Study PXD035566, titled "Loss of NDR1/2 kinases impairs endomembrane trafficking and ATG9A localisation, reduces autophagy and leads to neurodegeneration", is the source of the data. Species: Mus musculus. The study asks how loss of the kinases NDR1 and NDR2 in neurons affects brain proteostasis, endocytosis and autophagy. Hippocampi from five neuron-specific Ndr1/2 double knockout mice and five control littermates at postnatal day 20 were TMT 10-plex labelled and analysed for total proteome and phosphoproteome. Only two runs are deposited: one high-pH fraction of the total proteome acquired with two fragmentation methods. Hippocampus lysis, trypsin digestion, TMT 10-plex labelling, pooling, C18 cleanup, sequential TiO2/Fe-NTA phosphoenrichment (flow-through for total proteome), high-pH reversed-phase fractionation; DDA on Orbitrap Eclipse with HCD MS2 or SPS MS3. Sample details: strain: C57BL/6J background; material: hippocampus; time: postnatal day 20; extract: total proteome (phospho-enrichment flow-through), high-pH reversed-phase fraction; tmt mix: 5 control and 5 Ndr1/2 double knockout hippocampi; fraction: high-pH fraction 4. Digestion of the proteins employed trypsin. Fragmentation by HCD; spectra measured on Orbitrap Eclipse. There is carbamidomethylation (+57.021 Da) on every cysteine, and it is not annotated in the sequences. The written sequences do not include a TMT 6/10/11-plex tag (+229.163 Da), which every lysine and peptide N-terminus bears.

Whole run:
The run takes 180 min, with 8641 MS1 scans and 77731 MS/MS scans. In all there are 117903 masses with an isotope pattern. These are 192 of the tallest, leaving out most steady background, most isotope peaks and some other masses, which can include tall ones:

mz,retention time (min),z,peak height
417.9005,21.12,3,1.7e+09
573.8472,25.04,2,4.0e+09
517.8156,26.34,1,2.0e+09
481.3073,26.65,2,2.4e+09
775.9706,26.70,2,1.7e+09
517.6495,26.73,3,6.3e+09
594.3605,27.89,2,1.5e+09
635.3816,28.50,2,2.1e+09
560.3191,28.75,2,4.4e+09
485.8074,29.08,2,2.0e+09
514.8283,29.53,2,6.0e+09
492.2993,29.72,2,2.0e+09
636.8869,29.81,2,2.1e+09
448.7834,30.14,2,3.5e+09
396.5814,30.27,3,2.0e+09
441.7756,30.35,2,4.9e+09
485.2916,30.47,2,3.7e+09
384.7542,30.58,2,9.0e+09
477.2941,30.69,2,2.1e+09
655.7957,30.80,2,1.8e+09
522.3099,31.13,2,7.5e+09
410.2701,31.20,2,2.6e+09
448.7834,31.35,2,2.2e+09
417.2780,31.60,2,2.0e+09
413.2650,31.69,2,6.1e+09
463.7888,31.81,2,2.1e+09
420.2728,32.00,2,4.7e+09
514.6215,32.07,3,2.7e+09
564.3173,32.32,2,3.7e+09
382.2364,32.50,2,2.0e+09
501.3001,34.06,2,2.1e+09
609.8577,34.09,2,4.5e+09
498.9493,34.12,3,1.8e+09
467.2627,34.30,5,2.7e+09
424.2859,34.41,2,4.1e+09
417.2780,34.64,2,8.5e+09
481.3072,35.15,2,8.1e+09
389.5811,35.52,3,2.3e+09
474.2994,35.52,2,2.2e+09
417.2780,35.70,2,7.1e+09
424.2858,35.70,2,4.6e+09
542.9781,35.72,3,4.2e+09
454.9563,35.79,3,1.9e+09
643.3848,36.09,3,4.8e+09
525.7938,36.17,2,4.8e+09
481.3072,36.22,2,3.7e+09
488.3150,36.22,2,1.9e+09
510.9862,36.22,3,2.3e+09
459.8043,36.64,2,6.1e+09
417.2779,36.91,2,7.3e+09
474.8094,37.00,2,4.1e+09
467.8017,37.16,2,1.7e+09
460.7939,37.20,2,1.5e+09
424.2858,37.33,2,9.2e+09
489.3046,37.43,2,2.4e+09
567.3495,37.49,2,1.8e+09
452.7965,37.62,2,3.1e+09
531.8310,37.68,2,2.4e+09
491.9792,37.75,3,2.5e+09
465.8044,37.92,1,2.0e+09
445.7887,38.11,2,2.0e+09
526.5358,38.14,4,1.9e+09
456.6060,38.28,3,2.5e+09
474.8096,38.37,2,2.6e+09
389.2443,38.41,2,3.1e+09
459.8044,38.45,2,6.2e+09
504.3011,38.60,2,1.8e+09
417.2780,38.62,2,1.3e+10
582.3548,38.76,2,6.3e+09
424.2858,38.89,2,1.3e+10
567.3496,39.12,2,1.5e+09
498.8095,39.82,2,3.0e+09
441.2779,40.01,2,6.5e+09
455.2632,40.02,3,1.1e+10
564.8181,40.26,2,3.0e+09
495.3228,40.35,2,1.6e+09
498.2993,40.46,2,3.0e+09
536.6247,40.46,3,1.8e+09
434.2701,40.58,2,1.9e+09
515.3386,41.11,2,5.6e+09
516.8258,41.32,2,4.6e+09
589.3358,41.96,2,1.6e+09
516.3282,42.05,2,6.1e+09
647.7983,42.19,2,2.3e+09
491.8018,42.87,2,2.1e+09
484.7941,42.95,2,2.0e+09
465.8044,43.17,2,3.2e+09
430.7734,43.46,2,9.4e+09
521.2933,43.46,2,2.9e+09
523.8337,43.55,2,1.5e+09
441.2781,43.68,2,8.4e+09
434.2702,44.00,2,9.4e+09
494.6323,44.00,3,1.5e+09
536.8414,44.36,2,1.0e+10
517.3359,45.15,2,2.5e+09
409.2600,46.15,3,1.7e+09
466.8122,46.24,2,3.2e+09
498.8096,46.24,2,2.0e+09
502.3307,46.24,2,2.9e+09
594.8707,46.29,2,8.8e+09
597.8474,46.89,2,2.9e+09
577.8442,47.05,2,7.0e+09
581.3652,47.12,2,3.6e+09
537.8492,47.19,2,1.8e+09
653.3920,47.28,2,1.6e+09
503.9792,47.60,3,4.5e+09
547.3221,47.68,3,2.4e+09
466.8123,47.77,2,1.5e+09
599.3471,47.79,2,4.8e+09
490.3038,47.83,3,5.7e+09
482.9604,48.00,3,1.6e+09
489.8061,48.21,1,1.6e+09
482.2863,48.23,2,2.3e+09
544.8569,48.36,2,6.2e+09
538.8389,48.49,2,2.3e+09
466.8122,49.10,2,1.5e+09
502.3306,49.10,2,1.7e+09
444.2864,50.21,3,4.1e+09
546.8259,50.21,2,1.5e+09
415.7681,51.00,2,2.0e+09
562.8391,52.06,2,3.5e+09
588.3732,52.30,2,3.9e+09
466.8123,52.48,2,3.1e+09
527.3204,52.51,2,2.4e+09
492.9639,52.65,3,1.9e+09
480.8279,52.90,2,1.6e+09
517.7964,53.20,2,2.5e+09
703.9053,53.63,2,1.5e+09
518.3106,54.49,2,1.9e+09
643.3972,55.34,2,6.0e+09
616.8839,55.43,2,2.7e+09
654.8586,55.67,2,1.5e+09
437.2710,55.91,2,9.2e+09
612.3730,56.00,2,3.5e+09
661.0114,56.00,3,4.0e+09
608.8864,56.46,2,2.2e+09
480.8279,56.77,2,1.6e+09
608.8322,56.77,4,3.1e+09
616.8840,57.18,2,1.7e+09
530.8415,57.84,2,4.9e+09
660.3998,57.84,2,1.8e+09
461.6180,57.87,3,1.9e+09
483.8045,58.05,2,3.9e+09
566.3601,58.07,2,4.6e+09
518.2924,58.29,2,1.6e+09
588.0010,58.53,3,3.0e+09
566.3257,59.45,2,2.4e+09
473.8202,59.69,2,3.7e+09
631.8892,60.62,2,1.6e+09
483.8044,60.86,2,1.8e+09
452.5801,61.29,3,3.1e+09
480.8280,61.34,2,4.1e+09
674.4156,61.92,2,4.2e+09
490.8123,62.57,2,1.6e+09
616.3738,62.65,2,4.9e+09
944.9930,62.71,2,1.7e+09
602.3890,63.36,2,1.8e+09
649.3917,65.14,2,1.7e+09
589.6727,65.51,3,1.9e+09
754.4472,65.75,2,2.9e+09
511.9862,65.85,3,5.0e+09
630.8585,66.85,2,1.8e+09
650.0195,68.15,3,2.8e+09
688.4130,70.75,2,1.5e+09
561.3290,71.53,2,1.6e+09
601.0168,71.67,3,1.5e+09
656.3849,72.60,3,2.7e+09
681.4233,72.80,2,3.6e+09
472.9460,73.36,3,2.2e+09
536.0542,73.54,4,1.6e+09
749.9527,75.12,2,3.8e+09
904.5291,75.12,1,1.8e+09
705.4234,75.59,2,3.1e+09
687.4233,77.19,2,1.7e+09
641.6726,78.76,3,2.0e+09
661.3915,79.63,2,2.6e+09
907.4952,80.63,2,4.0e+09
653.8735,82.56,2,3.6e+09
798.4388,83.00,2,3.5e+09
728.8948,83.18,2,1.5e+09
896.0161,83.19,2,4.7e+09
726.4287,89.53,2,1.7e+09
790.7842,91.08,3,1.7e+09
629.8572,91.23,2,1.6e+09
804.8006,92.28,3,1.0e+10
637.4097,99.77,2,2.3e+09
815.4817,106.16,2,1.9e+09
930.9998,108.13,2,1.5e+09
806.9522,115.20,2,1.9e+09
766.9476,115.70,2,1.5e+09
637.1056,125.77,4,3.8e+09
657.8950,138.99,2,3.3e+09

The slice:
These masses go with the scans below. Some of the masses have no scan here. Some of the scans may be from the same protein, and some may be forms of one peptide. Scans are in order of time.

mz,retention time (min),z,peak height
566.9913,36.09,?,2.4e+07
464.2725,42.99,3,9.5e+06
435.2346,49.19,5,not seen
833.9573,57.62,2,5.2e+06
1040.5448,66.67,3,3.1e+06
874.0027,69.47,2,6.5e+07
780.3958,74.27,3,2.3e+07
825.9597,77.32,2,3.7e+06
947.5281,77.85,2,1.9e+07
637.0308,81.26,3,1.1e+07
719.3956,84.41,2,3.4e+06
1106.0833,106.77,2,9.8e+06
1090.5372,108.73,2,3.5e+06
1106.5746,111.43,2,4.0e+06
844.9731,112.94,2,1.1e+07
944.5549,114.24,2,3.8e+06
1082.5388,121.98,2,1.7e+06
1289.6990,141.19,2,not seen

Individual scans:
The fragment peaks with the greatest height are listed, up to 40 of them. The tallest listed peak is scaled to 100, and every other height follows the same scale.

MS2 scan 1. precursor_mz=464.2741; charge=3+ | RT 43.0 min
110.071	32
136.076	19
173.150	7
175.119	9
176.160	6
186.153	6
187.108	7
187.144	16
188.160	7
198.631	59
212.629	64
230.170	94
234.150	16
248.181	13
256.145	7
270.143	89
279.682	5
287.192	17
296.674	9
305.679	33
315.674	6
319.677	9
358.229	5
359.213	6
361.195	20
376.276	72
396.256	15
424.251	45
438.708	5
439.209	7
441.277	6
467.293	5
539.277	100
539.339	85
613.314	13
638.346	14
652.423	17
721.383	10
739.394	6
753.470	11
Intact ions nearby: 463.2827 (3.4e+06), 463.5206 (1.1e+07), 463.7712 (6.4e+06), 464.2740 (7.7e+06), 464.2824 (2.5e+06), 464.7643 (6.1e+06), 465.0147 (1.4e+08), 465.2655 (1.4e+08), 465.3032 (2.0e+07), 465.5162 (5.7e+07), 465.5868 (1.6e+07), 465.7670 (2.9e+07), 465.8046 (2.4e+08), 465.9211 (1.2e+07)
Identified fragments: y1 376.276, y2 539.339, y3 652.423, y4 753.470, b1 287.192, b2 424.251, b2++ 212.629, b3 539.277, b3++ 270.143, b4 638.346, b4++ 319.677, b5 739.394, b5-H2O 721.383, b5-H2O++ 361.195, a2 396.256, immonium H 110.071, immonium Y 136.076, whole tag 230.170
First choice: GHDVTIYK - 0.99
Source protein: V-type immunoglobulin domain-containing suppressor of T-cell activation (Vsir, Q9D659)

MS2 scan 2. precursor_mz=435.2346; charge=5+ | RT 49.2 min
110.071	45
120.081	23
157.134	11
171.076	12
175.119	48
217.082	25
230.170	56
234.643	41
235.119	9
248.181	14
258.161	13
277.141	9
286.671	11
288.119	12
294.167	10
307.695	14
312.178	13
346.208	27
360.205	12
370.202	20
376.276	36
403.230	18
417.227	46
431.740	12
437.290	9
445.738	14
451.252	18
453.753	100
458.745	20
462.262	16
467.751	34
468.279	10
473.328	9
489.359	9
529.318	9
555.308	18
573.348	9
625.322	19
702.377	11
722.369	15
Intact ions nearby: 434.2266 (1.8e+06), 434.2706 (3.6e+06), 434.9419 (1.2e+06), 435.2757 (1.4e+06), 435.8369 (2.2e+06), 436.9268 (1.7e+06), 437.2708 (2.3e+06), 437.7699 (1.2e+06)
Identified fragments: y1 175.119, y3 468.279, y3++ 234.643, y6++ 370.202, y8++ 462.262, b2++ 258.161, b3++ 286.671, b4++ 360.205, b5++ 417.227, b6++ 467.751, b9++ 625.322, y3-NH3 451.252, y6-NH3 722.369, y8-NH3++ 453.753, b3-NH3 555.308, b4-NH3 702.377, b6-H2O++ 458.745, int(TD) 217.082, int(TDA) 288.119, int(HR) 294.167, immonium H 110.071, immonium F 120.081, whole tag 230.170
First choice: ERGFNTVTDAIGVDHRR - 0.99
Source protein: Dihydroorotate dehydrogenase (quinone), mitochondrial (Dhodh, O35435)

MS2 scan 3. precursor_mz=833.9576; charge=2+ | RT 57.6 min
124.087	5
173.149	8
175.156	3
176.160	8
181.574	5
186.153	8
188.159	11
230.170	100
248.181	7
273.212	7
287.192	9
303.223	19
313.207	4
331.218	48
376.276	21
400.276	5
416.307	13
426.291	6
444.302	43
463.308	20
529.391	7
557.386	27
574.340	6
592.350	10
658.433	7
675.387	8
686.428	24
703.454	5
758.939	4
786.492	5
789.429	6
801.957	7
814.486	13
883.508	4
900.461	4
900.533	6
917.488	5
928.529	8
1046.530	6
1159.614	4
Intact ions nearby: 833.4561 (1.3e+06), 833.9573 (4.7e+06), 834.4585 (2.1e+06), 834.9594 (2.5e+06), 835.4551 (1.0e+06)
Identified fragments: y1 376.276, y2 463.308, y3 592.350, b1 331.218, b2 444.302, b3 557.386, b4 686.428, b5 814.486, b6 928.529, y3-H2O 574.340, y4-CH4SO 675.387, y5-CH4SO 789.429, y6-CH4SO 917.488, y7-CH4SO 1046.530, y8-CH4SO 1159.614, b2-H2O 426.291, a1 303.223, a2 416.307, a3 529.391, a4 658.433, a5 786.492, a6 900.533, precursor-CH4SO++ 801.957, whole tag 230.170
First choice: TLLEQNM[+15.9949]ESK - 0.99
Source protein: Girdin (Ccdc88a, Q5SNZ0)

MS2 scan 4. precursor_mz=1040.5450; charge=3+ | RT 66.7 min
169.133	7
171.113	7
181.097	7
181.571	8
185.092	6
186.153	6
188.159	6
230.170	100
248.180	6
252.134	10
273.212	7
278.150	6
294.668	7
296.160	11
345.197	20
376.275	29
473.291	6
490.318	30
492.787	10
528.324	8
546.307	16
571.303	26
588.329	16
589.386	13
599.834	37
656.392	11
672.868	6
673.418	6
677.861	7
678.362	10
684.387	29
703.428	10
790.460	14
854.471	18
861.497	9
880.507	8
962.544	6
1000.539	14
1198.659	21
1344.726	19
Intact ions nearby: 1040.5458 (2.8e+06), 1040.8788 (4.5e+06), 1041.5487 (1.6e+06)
Identified fragments: y1 376.275, y2 490.318, y3 589.386, y4 703.428, y5 790.460, y6 861.497, y7 962.544, b1 345.197, b3 588.329, b3++ 294.668, b7++ 492.787, b9 1198.659, b9++ 599.834, y2-NH3 473.291, b3-NH3 571.303, b4-NH3 684.387, b6-NH3 880.507, b11-H2O++ 677.861, int(SP) 185.092, int(PPT-H2O) 278.150, int(PPT) 296.160, whole tag 230.170, b11-H2O++ 13C 678.362
First choice: DSRLPVSVDSSPPTAGSSSTTASNVNK - 0.90
Source protein: Girdin (Ccdc88a, Q5SNZ0)

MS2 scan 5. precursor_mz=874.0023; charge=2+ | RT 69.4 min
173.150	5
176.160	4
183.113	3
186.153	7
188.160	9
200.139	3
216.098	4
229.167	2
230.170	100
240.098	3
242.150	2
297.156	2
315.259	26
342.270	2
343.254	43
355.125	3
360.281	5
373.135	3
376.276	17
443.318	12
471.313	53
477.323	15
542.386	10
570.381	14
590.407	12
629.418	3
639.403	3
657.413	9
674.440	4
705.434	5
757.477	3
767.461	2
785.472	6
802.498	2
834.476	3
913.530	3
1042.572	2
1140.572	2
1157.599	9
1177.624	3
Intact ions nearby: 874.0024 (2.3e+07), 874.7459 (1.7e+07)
Identified fragments: y1 376.276, y2 477.323, y3 590.407, y4 705.434, y5 834.476, y8 1177.624, b1 343.254, b2 471.313, b3 570.381, b4 657.413, b5 785.472, b6 913.530, b7 1042.572, b8 1157.599, b4-H2O 639.403, b5-H2O 767.461, b8-NH3 1140.572, a1 315.259, a2 443.318, a3 542.386, a4 629.418, a5 757.477, int(SQ) 216.098, int(QED-H2O) 355.125, int(QED) 373.135, whole tag 230.170
First choice: LQVSQQEDITK - 0.99
Source protein: Inositol monophosphatase 1 (Impa1, O55023)

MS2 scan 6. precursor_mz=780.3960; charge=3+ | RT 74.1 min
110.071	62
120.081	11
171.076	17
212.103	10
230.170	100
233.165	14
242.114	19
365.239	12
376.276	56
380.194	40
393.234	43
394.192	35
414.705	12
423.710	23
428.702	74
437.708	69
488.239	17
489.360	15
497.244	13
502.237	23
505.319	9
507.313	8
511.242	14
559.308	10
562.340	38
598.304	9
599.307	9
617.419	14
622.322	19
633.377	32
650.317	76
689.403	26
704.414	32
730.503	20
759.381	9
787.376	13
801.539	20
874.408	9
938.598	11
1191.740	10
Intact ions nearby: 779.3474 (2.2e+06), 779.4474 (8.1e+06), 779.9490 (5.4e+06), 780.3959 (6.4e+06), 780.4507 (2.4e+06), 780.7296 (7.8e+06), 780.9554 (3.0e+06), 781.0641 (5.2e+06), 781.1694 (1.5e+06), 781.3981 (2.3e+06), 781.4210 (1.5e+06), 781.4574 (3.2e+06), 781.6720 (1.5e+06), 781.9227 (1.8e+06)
Identified fragments: y1 376.276, y2 505.319, y3 562.340, y4 633.377, y5 704.414, b1 393.234, b3 650.317, b4 787.376, b4++ 394.192, b5 874.408, b5++ 437.708, b6++ 511.242, b5-H2O++ 428.702, b6-H2O++ 502.237, a1 365.239, a3 622.322, a4 759.381, immonium H 110.071, immonium F 120.081, whole tag 230.170
First choice: YPCHSFIGEESVAAGEK - 0.99
Source protein: Inositol monophosphatase 1 (Impa1, O55023)

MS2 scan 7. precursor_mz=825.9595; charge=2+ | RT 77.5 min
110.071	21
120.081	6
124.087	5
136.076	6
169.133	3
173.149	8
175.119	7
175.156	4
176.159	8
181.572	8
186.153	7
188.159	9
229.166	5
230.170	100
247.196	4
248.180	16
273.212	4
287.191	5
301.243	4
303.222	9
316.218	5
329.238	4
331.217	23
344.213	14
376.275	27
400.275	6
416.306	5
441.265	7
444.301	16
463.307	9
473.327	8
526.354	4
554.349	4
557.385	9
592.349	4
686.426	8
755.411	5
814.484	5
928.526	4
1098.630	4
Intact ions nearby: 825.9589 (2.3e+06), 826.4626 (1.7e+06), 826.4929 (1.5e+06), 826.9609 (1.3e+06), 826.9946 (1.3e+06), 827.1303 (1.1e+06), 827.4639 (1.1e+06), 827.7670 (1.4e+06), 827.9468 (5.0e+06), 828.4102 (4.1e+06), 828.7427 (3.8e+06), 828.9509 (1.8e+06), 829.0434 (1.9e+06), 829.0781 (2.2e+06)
Compared with scan 3, this peptide measures about 16.00 Da lighter. The peaks in common include scan 3's b2, b3, b4, b5, b6, y1, y2 and y3.
Identified fragments: y1 376.275, y2 463.307, y3 592.349, b1 331.217, b2 444.301, b3 557.385, b4 686.426, b5 814.484, b6 928.526, a1 303.222, a2 416.306, whole tag 230.170
First choice: TLLEQNMESK - 0.99
Source protein: Girdin (Ccdc88a, Q5SNZ0)

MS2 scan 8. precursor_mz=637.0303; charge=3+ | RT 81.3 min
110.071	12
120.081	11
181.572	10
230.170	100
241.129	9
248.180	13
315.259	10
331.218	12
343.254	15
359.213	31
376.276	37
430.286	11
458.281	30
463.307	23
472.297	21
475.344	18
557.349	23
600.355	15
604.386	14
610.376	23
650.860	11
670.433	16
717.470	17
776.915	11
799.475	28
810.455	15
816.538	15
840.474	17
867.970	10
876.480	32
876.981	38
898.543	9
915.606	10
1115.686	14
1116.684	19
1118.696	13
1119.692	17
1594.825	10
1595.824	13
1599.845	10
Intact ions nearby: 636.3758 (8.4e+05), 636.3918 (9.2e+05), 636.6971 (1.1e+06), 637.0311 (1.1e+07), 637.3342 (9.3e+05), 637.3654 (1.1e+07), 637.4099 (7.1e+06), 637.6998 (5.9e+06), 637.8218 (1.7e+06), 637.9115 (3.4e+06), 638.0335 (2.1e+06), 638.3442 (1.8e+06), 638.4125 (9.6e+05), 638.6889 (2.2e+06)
Identified fragments: y1 376.276, y2 463.307, y3 610.376, y5 810.455, b1 343.254, b2 472.297, b3 600.355, b5-NH3 840.474, a1 315.259, immonium F 120.081, whole tag 230.170
First choice: LEQTRLEAEFSK - 0.99
Source protein: Girdin (Ccdc88a, Q5SNZ0)
Probably co-isolated: EVVLEVK (2+, m/z 637.41): b2 458.281, y2 475.344, b3 557.349, y3 604.386, b4 670.433, y4 717.470, b5 799.475, y5 816.538, b6 898.543, y6 915.606

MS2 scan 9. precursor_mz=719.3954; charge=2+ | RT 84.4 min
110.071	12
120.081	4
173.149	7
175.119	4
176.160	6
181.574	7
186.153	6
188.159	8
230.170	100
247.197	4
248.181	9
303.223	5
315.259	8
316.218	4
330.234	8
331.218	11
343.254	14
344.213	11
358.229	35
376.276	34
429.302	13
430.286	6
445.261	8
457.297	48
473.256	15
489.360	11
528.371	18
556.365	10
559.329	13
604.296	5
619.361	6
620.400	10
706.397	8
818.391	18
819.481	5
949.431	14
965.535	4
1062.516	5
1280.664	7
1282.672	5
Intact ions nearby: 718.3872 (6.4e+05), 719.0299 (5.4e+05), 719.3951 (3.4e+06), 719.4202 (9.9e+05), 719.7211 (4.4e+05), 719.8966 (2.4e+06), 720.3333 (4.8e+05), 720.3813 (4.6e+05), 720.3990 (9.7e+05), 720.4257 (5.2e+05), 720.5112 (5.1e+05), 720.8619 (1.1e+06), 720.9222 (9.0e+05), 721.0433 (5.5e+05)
Identified fragments: y1 376.276, y2 489.360, y3 620.400, y6 965.535, b1 344.213, b2 473.256, b3 604.296, b5 818.391, b6 949.431, b7 1062.516, a1 316.218, a2 445.261, whole tag 230.170
First choice: NEMDVMIK - 0.99
Source protein: Inositol monophosphatase 1 (Impa1, O55023)

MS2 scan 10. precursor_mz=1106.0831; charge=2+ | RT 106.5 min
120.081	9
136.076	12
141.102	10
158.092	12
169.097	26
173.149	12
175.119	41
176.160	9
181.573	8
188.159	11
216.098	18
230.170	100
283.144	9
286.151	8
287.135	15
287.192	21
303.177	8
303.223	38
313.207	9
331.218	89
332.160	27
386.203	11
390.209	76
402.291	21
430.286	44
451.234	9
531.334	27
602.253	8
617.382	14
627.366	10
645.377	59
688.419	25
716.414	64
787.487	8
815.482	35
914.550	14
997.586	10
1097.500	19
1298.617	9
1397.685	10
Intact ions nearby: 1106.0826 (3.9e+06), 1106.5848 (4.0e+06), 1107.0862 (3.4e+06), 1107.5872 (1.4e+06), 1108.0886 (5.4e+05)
Identified fragments: y1 175.119, y2 303.177, y3 390.209, y9 1097.500, b1 331.218, b2 430.286, b3 531.334, b4 645.377, b5 716.414, b6 815.482, b7 914.550, y1-NH3 158.092, y2-NH3 286.151, y5-NH3 602.253, b4-H2O 627.366, b8-H2O 997.586, a1 303.223, a2 402.291, a4 617.382, a5 688.419, a6 787.487, int(PA-CO) 141.102, int(PA) 169.097, int(TN) 216.098, int(TNA) 287.135, int(PAY) 332.160, int(VTNA) 386.203, immonium F 120.081, immonium Y 136.076, whole tag 230.170
First choice: TVTNAVVTVPAYFNDSQR - 0.99
Source protein: Heat shock cognate 71 kDa protein (Hspa8, P63017)

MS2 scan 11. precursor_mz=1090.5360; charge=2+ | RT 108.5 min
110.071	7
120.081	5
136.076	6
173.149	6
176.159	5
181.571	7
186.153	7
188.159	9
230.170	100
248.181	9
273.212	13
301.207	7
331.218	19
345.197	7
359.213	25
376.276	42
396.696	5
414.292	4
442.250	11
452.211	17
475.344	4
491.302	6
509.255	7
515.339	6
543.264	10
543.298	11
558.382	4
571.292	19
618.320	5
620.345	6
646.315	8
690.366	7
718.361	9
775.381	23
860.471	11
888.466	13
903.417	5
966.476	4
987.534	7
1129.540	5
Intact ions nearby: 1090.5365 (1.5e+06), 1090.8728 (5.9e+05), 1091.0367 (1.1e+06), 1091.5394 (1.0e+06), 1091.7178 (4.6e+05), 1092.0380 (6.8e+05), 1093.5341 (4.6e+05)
Identified fragments: y1 376.276, y2 491.302, y3 620.345, y6 966.476, y7 1129.540, b1 359.213, b2-CH4SO 442.250, b3-CH4SO 571.292, b4-CH4SO 718.361, b5-CH4SO 775.381, b6-CH4SO 888.466, b7-CH4SO 987.534, a1 331.218, immonium F 120.081, immonium Y 136.076, whole tag 230.170
First choice: EM[+15.9949]EFGIVYSCVEDK - 0.90
Source protein: Inositol monophosphatase 1 (Impa1, O55023)

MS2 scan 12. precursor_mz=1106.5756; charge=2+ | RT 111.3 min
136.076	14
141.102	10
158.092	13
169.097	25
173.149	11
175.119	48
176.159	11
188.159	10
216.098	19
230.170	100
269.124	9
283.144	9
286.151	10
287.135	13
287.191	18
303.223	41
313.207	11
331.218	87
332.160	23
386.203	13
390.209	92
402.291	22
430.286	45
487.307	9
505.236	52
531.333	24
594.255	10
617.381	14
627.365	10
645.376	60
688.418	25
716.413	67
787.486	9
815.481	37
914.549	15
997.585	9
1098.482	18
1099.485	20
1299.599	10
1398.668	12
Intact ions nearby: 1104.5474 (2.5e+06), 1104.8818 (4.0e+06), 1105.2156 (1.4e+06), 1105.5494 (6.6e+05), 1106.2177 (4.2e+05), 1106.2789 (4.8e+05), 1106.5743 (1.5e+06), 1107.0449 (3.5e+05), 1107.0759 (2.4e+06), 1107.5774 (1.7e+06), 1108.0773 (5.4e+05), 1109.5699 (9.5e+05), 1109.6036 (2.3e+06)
Relative to scan 10, this peptide measures about 0.98 Da heavier. Shared peaks include that scan's b2, b3, b4, b5, b6, b7, y1 and y3. Moved by the same mass: that scan's y9 to 1098.482.
Identified fragments: y1 175.119, y3 390.209, y4 505.236, y9 1098.482, b1 331.218, b2 430.286, b3 531.333, b4 645.376, b5 716.413, b6 815.481, b7 914.549, y1-NH3 158.092, y2-NH3 286.151, b4-H2O 627.365, b8-H2O 997.585, a1 303.223, a2 402.291, a4 617.381, a5 688.418, a6 787.486, int(PA-CO) 141.102, int(PA) 169.097, int(TN) 216.098, int(TNA-H2O) 269.124, int(TNA) 287.135, int(PAY) 332.160, int(VTNA) 386.203, int(PAYFN[+0.9840]) 594.255, immonium Y 136.076, whole tag 230.170, y9 13C 1099.485
First choice: TVTNAVVTVPAYFN[+0.9840]DSQR - 0.98
Source protein: Heat shock cognate 71 kDa protein (Hspa8, P63017)

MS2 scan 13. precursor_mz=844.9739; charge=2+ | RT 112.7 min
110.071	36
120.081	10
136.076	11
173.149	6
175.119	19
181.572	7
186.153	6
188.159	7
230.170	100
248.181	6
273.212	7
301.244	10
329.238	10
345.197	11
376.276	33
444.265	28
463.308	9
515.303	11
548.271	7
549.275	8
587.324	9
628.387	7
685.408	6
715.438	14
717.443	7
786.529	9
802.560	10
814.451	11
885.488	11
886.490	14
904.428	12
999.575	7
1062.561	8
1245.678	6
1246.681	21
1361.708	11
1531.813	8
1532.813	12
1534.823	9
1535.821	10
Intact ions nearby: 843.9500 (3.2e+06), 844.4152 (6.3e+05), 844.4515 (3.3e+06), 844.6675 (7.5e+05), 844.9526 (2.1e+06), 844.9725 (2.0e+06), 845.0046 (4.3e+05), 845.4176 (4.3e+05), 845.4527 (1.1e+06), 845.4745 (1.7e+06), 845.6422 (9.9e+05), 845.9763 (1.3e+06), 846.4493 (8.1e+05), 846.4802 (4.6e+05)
Identified fragments: y1 175.119, y12 1245.678, b1 329.238, b2 444.265, b3 515.303, b4 628.387, b5 685.408, b6 814.451, b7 885.488, a1 301.244, whole tag 230.170
First choice: VDALGEALQTTVSR - 0.99
Source protein: Ubiquitin-associated and SH3 domain-containing protein B (Ubash3b, Q8BGG7)

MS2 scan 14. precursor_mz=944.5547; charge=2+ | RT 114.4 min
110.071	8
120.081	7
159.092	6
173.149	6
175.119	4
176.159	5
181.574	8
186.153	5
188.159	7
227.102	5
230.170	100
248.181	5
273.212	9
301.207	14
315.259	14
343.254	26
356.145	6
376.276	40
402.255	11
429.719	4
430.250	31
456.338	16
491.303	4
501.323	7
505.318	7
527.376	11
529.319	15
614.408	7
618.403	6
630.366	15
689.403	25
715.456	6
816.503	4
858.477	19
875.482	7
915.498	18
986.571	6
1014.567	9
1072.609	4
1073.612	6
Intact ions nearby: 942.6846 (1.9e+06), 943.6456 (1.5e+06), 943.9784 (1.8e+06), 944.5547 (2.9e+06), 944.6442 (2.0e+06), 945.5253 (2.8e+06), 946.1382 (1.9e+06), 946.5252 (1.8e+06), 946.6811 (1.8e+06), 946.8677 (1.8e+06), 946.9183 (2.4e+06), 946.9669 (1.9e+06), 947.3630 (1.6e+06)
Identified fragments: y1 376.276, y2 505.318, y3 618.403, y7 1072.609, b1 343.254, b2 456.338, b3 527.376, b4 614.408, b5 715.456, b6 816.503, a1 315.259, int(PEE) 356.145, whole tag 230.170
First choice: LLASTTPEEVLEK - 0.99
Source protein: UPF0235 protein C15orf40 homolog (Q9CRC3)

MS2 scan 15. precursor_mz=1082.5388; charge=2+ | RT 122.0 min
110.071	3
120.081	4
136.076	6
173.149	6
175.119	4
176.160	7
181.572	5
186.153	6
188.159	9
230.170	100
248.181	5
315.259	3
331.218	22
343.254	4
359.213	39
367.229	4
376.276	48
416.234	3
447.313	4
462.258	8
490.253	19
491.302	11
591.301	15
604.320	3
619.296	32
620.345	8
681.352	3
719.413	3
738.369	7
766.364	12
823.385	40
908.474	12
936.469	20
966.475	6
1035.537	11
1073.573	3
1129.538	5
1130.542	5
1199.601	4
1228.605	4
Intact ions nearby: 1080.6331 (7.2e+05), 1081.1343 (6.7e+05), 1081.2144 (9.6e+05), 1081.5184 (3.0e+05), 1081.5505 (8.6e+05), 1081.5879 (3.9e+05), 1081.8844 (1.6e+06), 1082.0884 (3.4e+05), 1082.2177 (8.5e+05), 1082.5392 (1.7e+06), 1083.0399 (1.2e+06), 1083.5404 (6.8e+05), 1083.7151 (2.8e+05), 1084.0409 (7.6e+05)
Relative to scan 11, this peptide measures about 15.99 Da lighter. Recurring here: scan 11's b1, y1, y2, y3, y6 and y7.
Identified fragments: y1 376.276, y2 491.302, y3 620.345, y4 719.413, y6 966.475, y7 1129.538, y8 1228.605, b1 359.213, b2 490.253, b3 619.296, b4 766.364, b5 823.385, b6 936.469, b7 1035.537, a1 331.218, a2 462.258, a3 591.301, a4 738.369, a6 908.474, immonium F 120.081, immonium Y 136.076, whole tag 230.170, y7 13C 1130.542
First choice: EMEFGIVYSCVEDK - 0.99
Source protein: Inositol monophosphatase 1 (Impa1, O55023)

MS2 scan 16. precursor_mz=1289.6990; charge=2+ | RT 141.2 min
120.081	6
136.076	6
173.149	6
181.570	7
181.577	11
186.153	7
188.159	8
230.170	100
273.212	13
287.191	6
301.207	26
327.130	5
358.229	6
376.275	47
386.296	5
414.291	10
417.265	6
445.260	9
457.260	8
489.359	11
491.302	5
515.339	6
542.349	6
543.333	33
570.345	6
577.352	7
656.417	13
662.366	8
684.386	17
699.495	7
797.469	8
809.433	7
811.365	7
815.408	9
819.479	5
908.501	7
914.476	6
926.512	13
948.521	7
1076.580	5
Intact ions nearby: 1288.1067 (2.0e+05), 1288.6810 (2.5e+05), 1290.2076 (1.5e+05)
Identified fragments: y1 376.275, y2 489.359, y4 699.495, b1 301.207, b2 414.291, b3 543.333, b4 656.417, b5 819.479, b6 948.521, b7 1076.580, a1 273.212, a2 386.296, a3 515.339, int(DNP) 327.130, immonium Y 136.076, whole tag 230.170
First choice: AIEIYEQVGANTMDNPLLK as its M+1 isotope - 0.90
Source protein: Beta-soluble NSF attachment protein (Napb, P28663)

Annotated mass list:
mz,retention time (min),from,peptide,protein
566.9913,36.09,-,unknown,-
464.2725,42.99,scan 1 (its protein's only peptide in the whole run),GHDVTIYK,Vsir (rests on one peptide)
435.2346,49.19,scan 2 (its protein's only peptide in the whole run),ERGFNTVTDAIGVDHRR,Dhodh (rests on one peptide)
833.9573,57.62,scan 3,TLLEQNM[+15.9949]ESK,Ccdc88a
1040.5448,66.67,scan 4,DSRLPVSVDSSPPTAGSSSTTASNVNK,Ccdc88a
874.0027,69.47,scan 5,LQVSQQEDITK,Impa1
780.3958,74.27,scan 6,YPCHSFIGEESVAAGEK,Impa1
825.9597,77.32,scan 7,TLLEQNMESK,Ccdc88a
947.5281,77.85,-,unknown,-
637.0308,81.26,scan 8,LEQTRLEAEFSK,Ccdc88a
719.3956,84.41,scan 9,NEMDVMIK,Impa1
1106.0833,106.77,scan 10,TVTNAVVTVPAYFNDSQR,Hspa8
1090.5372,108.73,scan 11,EM[+15.9949]EFGIVYSCVEDK,Impa1
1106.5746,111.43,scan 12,TVTNAVVTVPAYFN[+0.9840]DSQR,Hspa8
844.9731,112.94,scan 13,VDALGEALQTTVSR,Ubash3b
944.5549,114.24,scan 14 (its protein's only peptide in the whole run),LLASTTPEEVLEK,UPF0235 protein C15orf40 homolog (Q9CRC3) (rests on one peptide)
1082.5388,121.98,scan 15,EMEFGIVYSCVEDK,Impa1
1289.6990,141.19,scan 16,AIEIYEQVGANTMDNPLLK as its M+1 isotope,Napb

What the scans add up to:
- Scans 3, 4, 7 and 8: 3 peptides of Girdin (Ccdc88a, Q5SNZ0). These scans cover residues 1280-1291, 1340-1349 and 1830-1856 of its 1873 residues.
- Scans 5, 6, 9, 11 and 15: 4 peptides of Inositol monophosphatase 1 (Impa1, O55023). These scans cover residues 29-36, 62-78, 116-129 and 146-156 of its 277 residues.